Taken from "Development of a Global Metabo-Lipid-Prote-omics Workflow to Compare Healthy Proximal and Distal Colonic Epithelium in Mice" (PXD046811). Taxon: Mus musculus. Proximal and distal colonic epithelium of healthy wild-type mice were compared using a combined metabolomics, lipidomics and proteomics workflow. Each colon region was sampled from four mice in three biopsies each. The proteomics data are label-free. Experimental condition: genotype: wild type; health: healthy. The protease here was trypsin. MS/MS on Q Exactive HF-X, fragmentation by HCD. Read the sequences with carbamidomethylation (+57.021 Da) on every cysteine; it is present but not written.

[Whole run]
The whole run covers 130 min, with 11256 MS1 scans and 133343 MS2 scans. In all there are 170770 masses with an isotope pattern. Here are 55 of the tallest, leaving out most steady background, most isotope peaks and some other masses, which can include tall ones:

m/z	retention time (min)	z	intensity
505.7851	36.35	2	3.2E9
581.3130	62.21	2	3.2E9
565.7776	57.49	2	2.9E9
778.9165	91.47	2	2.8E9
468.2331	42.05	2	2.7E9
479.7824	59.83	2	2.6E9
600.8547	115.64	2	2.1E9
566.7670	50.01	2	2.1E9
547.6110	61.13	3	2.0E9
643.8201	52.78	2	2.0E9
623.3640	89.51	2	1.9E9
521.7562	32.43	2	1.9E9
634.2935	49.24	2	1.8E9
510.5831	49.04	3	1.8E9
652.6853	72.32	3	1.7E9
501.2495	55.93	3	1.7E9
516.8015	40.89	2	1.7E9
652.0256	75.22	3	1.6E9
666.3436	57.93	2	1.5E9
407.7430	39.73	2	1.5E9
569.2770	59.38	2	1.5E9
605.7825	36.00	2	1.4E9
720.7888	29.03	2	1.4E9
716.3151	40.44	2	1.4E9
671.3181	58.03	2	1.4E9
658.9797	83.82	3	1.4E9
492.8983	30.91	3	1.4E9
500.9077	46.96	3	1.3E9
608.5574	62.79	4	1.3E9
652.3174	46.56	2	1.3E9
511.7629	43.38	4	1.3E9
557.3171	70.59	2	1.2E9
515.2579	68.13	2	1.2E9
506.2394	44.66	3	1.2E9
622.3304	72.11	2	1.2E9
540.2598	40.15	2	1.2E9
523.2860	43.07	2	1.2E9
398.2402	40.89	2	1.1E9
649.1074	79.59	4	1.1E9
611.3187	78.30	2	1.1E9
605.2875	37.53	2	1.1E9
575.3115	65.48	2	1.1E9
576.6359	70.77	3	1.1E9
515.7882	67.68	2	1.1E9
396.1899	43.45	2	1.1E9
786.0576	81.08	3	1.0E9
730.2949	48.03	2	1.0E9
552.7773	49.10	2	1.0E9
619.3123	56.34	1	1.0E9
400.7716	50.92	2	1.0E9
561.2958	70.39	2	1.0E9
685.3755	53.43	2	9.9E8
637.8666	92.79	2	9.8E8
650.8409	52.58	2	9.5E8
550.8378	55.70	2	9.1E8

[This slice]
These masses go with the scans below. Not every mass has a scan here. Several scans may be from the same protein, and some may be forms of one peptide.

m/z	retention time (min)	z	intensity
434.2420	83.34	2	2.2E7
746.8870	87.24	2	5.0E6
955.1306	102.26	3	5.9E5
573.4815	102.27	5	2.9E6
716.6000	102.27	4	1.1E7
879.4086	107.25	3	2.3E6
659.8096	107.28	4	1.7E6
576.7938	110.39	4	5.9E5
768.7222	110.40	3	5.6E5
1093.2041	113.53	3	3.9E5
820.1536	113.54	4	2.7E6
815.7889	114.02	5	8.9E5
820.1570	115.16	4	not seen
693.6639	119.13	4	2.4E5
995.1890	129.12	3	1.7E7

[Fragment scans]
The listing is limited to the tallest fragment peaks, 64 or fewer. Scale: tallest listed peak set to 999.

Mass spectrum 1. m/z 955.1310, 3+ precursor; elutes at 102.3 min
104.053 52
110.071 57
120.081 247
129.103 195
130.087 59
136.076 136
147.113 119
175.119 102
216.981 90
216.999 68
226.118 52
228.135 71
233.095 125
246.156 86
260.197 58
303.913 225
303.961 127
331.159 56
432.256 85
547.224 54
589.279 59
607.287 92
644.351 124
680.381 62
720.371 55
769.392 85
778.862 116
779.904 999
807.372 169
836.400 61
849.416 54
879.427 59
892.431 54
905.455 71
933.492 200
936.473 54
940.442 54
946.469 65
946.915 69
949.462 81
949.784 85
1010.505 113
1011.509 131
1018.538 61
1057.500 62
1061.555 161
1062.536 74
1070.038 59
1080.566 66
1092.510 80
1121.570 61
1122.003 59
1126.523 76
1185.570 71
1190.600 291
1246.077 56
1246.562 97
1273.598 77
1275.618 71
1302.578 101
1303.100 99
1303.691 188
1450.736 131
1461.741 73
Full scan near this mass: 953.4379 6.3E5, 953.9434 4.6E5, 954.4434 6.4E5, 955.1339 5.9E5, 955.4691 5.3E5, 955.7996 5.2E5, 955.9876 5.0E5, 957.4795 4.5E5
Assigned peaks:
120.081	Imm-F
129.103	y1-H2O+
147.113	y1+
1302.578	b21++
769.392	y12++
949.462	precursor-NH3+++
1092.510	b18++
1062.536	b9-H2O+
1185.570	y19++
680.381	y5+
836.400	y20+++
130.087	y1-NH3+
260.197	y2+
110.071	Imm-H
1246.077	b20++
892.431	y14++
104.053	Imm-M
Best match: VKEHQETLDMDNPRDFIDCFLIK [90%]
From: Cytochrome P450 2C55 (Cyp2c55, Q9D816)

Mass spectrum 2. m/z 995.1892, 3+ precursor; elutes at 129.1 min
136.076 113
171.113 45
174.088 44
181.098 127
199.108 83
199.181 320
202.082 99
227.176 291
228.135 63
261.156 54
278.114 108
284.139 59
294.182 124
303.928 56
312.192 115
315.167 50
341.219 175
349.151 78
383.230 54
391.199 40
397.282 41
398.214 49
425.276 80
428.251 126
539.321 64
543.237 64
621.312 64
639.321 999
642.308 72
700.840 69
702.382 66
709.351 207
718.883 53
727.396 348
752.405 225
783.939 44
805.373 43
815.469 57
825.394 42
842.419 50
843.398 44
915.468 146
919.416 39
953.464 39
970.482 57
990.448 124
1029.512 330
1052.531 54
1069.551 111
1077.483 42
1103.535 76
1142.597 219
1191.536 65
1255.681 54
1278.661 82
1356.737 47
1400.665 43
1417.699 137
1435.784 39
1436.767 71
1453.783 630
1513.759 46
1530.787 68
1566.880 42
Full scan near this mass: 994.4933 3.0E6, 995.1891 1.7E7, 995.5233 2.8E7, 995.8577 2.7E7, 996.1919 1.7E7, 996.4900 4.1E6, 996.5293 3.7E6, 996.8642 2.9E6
Assigned peaks:
639.321	y6+
1453.783	y13+
727.396	y13++
1029.512	y9+
199.181	a2+
227.176	b2+
752.405	y7+
1142.597	y10+
341.219	b3+
915.468	y8+
1417.699	b12+
181.098	int PT-H2O
428.251	b4+
294.182	int LPT-H2O
312.192	int LPT
136.076	Imm-Y
1069.551	b9+
278.114	int YN
202.082	int NS
199.108	int PT
1278.661	y22++
425.276	int LPTL
349.151	int YNA
642.308	int PWMQV
1436.767	y13-NH3+
1530.787	b13+
702.382	int PTLINY
543.237	int PWMQ
621.312	y6-H2O+
539.321	int PTLIN
228.135	int LN
284.139	int PW
970.482	b8+
1052.531	b9-NH3+
383.230	int ALPT
1255.681	y11+
261.156	y2+
718.883	y13-NH3++
842.419	b7+
315.167	int LNS
398.214	y3+
1356.737	y12+
1513.759	b13-NH3+
171.113	int PT-CO
174.088	int NS-CO
783.939	y14++
805.373	int PWMQVY
1400.665	b12-NH3+
1566.880	y14+
825.394	b7-NH3+
391.199	int QVY
1435.784	y13-H2O+
953.464	b8-NH3+
Best match: ILNSPWMQVYNALPTLINYLPGSHNK [99%]
From: Cytochrome P450 2C55 (Cyp2c55, Q9D816)

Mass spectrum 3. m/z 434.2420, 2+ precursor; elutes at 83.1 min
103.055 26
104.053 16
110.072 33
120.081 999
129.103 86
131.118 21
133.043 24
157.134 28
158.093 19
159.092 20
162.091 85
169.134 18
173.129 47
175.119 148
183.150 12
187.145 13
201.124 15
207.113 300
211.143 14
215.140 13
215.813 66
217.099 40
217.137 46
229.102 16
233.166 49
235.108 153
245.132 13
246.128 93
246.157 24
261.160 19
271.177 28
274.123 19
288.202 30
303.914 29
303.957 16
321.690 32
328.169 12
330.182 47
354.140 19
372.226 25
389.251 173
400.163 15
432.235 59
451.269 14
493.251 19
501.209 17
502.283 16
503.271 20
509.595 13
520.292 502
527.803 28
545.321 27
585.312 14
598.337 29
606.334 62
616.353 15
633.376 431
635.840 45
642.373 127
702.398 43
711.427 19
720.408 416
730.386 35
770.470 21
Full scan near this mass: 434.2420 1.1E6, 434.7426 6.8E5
Assigned peaks:
120.081	Imm-F
520.292	y4+
633.376	y5+
720.408	y6+
207.113	a2+
389.251	y3+
235.108	b2+
175.119	y1+
173.129	int SL-CO
330.182	b3-H2O+
217.137	int LM-CO
702.398	y6-H2O+
217.099	b2-H2O+
288.202	y2+
271.177	y2-NH3+
372.226	y3-NH3+
158.093	y1-NH3+
104.053	Imm-M
502.283	y4-H2O+
201.124	int SL
616.353	y5-NH3+
245.132	int LM
187.145	int TL-CO
215.140	int TL
Best match: FSLMTLR [50%] / FSIMTLR [50%]
The I/L forms fit the peaks equally well.
From: Cytochrome P450 2C55 (Cyp2c55, Q9D816) (or a close relative)

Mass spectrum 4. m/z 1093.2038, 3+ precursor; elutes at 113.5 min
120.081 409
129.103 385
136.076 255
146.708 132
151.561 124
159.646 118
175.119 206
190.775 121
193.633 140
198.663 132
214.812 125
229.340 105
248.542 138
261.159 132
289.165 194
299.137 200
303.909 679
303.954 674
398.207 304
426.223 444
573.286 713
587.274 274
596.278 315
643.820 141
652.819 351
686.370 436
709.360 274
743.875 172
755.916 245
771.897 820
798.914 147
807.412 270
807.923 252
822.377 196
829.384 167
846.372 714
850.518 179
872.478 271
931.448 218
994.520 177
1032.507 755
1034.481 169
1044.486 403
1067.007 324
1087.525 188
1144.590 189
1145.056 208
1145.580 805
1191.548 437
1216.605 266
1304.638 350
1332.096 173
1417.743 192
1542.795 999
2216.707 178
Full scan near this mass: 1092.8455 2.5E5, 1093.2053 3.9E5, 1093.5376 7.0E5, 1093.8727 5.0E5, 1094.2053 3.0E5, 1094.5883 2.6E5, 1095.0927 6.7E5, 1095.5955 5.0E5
Assigned peaks:
1542.795	y13+
771.897	y13++
1145.580	y9+
1032.507	y8+
846.372	b8+
573.286	y4+
426.223	y3+
1191.548	b11+
686.370	y5+
120.081	Imm-F
1044.486	b10+
652.819	b12++
1304.638	b12+
1067.007	b20++
596.278	b11++
398.207	int PSNV
709.360	b13++
587.274	b11-H2O++
872.478	y7+
807.412	y14++
1216.605	y21++
175.119	y1+
299.137	int PSN
289.165	y2+
1087.525	precursor-NH3+++
743.875	b14-H2O++
798.914	y14-NH3++
643.820	b12-H2O++
261.159	int FI
Best match: KANGSLCDPTFILSCAPSNVICSVIFHNR [99%]
From: Cytochrome P450 2C55 (Cyp2c55, Q9D816)

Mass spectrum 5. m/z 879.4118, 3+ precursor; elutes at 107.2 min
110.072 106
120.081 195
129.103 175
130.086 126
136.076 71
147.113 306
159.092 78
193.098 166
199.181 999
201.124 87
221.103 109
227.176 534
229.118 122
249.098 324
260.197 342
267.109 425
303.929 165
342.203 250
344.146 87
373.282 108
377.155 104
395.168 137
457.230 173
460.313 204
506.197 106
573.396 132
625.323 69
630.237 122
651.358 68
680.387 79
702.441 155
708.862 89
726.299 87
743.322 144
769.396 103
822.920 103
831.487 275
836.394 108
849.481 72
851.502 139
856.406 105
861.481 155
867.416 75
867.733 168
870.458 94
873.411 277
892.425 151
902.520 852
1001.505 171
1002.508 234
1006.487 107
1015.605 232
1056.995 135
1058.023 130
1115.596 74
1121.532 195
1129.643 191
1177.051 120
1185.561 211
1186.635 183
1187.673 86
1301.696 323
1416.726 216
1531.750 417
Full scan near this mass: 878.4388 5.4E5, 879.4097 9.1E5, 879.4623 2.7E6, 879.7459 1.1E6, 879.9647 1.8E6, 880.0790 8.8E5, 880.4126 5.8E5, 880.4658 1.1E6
Against scan 1, this peptide measures about 227.16 Da lighter. The peaks in common include that scan's y1+, y2+, y5+, y12++, y14++, y19++ and y20+++.
Assigned peaks:
267.109	b2+
260.197	y2+
249.098	b2-H2O+
147.113	y1+
873.411	precursor-H2O+++
1185.561	y19++
1121.532	y18++
120.081	Imm-F
129.103	y1-H2O+
892.425	y14++
395.168	b3+
130.086	y1-NH3+
1177.051	y19-NH3++
373.282	y3+
836.394	y20+++
1006.487	y16++
506.197	b4-H2O+
110.072	Imm-H
377.155	b3-H2O+
769.396	y12++
680.387	y5+
Best match: EHQETLDMDNPRDFIDCFLIK [99%]
From: Cytochrome P450 2C55 (Cyp2c55, Q9D816)

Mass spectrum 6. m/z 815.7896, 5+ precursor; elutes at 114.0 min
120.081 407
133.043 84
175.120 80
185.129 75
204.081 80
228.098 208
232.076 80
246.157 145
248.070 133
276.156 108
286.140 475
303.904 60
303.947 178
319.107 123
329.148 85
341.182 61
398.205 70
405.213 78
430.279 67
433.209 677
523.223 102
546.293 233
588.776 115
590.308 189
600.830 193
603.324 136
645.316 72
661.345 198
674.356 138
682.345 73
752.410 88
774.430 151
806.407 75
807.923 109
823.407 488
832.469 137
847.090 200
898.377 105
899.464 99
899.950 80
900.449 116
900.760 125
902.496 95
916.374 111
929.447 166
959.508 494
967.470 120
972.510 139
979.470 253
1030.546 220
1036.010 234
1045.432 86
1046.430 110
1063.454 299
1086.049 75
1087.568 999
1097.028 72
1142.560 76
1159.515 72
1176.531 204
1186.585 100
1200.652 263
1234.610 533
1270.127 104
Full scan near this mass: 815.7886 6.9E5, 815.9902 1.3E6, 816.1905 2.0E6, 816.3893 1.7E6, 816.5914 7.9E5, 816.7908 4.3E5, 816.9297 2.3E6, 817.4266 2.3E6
Assigned peaks:
1234.610	y20++
823.407	y20+++
120.081	Imm-F
1063.454	b10+
979.470	y15++
1036.010	y16++
1176.531	b11+
847.090	y21+++
929.447	y23+++
319.107	int SCA
916.374	b9+
1046.430	b10-NH3+
276.156	y2+
898.377	b9-H2O+
1270.127	y21++
899.464	y14++
1045.432	b10-H2O+
133.043	Imm-C(cam)
1142.560	y18++
806.407	y12++
682.345	y5+
1159.515	b11-NH3+
398.205	int PSNV
Best match: ANGSLCDPTFILSCAPSNVICSVIFHNRFDYKDEK [90%]
From: Cytochrome P450 2C55 (Cyp2c55, Q9D816)

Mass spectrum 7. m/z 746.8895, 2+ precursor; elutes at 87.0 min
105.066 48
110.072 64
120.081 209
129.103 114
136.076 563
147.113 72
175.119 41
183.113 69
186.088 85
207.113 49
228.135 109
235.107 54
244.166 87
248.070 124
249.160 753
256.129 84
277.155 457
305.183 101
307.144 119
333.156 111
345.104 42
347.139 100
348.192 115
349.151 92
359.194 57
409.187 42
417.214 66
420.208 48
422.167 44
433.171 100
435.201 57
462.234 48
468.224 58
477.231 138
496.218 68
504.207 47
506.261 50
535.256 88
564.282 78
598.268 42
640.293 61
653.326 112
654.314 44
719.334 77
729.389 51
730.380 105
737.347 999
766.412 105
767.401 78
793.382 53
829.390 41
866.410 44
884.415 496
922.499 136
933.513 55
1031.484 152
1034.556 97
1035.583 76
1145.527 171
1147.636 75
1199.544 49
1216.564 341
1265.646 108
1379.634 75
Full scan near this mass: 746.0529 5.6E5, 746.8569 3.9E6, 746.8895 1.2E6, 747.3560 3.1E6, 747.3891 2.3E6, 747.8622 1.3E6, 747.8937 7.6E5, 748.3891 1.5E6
Assigned peaks:
120.081	Imm-F
922.499	y9+
129.103	y1-H2O+
653.326	y6+
228.135	b2+
1265.646	y12+
766.412	y7+
305.183	y3+
1035.583	y10+
147.113	y1+
506.261	y5+
Best match: INN(+0.98)DLGVIFSNGTK [85%]
From: Cytochrome P450 2C55 (Cyp2c55, Q9D816)

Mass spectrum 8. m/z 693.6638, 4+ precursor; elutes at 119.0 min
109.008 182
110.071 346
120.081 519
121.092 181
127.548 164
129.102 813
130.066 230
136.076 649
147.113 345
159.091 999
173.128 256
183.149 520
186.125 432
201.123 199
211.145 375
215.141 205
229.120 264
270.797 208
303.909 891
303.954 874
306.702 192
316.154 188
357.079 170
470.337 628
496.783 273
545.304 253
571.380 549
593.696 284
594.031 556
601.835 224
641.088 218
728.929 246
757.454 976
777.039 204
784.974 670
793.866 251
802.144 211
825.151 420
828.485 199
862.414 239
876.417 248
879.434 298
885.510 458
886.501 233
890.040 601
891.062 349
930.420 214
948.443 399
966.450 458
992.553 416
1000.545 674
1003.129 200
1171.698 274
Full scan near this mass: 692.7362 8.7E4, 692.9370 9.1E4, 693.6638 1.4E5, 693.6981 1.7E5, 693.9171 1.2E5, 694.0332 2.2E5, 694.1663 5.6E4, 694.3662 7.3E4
Assigned peaks:
129.102	y1-H2O+
784.974	y14++
890.040	y16++
594.031	y16+++ M+1
120.081	Imm-F
186.125	b2+
992.553	b10+
147.113	y1+
593.696	y16+++
1171.698	y10+
496.783	b10++
545.304	b11++
Best match: GKLPPGPTPFPIIGNILQIDIKNISK with an M+1 precursor [60%]
From: Cytochrome P450 2C55 (Cyp2c55, Q9D816), if the peptide is right

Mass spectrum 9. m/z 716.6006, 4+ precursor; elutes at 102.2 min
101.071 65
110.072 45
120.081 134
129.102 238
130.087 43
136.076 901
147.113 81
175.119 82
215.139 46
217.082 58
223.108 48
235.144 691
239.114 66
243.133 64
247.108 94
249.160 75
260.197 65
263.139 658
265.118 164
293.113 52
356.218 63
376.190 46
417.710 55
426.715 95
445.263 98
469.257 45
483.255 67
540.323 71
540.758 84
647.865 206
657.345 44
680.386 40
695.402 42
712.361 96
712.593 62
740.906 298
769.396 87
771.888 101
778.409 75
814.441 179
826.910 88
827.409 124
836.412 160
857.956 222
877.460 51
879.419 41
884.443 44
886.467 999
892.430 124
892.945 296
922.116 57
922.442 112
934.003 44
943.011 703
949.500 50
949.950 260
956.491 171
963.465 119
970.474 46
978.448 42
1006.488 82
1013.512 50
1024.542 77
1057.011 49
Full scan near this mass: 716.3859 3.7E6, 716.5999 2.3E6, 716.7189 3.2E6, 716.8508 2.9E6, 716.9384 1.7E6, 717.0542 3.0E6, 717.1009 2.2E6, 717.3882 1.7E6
The same neutral mass as scan 1, at another charge and at about the same time. Shared peaks include scan 1's y1+, y2+, y5+, y12++ and y14++.
Assigned peaks:
949.950	y15++
129.102	y1-H2O+
120.081	Imm-F
892.430	y14++
827.409	y13++ M+1
922.442	y22+++ M+1
426.715	b7++
826.910	y13++
769.396	y12++
1006.488	y16++
147.113	y1+
483.255	b8++
101.071	Imm-Q
260.197	y2+
922.116	y22+++
417.710	b7-H2O++
1057.011	y17++
376.190	b6++
110.072	Imm-H
130.087	y1-NH3+
978.448	b16++
879.419	y21+++
680.386	y5+
Best match: VKEHQETLDMDNPRDFIDCFLIK [99%]
From: Cytochrome P450 2C55 (Cyp2c55, Q9D816)

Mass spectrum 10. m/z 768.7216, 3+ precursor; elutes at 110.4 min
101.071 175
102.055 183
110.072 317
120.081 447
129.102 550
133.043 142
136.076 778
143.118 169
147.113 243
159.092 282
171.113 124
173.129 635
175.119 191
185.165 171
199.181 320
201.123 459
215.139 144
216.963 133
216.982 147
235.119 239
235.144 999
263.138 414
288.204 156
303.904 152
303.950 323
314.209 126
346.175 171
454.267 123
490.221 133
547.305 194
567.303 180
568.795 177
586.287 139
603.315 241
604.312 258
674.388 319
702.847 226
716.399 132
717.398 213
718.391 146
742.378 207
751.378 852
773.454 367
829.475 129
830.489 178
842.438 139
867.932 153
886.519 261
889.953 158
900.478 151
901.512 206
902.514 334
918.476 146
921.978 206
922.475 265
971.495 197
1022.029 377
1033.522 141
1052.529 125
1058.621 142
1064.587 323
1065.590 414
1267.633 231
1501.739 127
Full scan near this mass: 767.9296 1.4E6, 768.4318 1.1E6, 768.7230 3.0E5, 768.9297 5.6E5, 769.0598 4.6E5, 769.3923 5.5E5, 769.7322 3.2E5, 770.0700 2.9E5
Assigned peaks:
173.129	a2+
129.102	y1-H2O+
201.123	b2+
773.454	y6+
674.388	y5+
922.475	y15-NH3++ M+1
886.519	y7+
147.113	y1+
921.978	y15-NH3++
971.495	b8+
102.055	Imm-E
567.303	y9++
101.071	Imm-Q
133.043	Imm-C(cam)
586.287	b10++
842.438	b7+
1052.529	y17++
Best match: SIEDRIQEEASCLVEELRK [90%]
From: Cytochrome P450 2C55 (Cyp2c55, Q9D816)

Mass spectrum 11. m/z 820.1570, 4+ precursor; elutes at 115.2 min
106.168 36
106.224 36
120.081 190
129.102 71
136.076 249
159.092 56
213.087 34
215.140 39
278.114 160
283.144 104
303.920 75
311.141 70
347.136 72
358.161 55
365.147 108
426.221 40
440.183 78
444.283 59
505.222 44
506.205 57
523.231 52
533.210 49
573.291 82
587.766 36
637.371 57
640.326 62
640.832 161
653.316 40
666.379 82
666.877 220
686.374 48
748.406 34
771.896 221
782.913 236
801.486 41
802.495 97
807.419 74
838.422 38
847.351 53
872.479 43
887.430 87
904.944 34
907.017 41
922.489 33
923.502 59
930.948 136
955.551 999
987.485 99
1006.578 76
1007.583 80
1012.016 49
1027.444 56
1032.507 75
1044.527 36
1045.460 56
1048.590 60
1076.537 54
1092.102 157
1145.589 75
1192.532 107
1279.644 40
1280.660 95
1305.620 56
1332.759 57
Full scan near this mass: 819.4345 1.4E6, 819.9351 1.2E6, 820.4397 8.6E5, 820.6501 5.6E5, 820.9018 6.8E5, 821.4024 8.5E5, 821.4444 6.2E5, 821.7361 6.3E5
Same neutral mass as scan 4, at another charge, but 2 min later. Shared peaks include scan 4's y3+, y4+, y5+, y7+, y8+, y9+, y13++ and y14++.
Assigned peaks:
771.896	y13++
120.081	Imm-F
930.948	y16++
987.485	y17++
887.430	y15++
573.291	y4+
1032.507	y8+
1145.589	y9+
807.419	y14++
347.136	int CSV
1027.444	b10-NH3+
686.374	y5+
872.479	y7+
426.221	y3+
587.766	b11-NH3++
Best match: KANGSLCDPTFILSCAPSNVICSVIFHNR [90%]
From: Cytochrome P450 2C55 (Cyp2c55, Q9D816)

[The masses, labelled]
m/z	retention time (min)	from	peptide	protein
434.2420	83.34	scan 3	FSLMTLR (I or L uncertain)	Cyp2c55 (or a close relative)
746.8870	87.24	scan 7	INN(+0.98)DLGVIFSNGTK	Cyp2c55
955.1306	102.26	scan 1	VKEHQETLDMDNPRDFIDCFLIK	Cyp2c55
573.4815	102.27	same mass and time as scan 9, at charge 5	VKEHQETLDMDNPRDFIDCFLIK	Cyp2c55
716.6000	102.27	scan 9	VKEHQETLDMDNPRDFIDCFLIK	Cyp2c55
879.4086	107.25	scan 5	EHQETLDMDNPRDFIDCFLIK	Cyp2c55
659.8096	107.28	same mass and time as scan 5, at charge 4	EHQETLDMDNPRDFIDCFLIK	Cyp2c55
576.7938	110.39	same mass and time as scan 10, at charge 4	SIEDRIQEEASCLVEELRK	Cyp2c55
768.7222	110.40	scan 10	SIEDRIQEEASCLVEELRK	Cyp2c55
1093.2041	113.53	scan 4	KANGSLCDPTFILSCAPSNVICSVIFHNR	Cyp2c55
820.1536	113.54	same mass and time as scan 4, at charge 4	KANGSLCDPTFILSCAPSNVICSVIFHNR	Cyp2c55
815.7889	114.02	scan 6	ANGSLCDPTFILSCAPSNVICSVIFHNRFDYKDEK	Cyp2c55
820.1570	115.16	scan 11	KANGSLCDPTFILSCAPSNVICSVIFHNR	Cyp2c55
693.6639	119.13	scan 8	GKLPPGPTPFPIIGNILQIDIKNISK with an M+1 precursor (uncertain)	Cyp2c55, if the peptide is right
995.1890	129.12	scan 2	ILNSPWMQVYNALPTLINYLPGSHNK	Cyp2c55

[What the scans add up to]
- Scans 1, 2, 3, 4, 5, 6, 7, 9, 10 and 11: 8 peptides of Cytochrome P450 2C55 (Cyp2c55, Q9D816). These scans cover residues 106-119, 126-132, 140-193, 207-232 and 248-270 of its 490 residues. 1 of the peptides could also come from a close relative. Scan 8 may belong here too.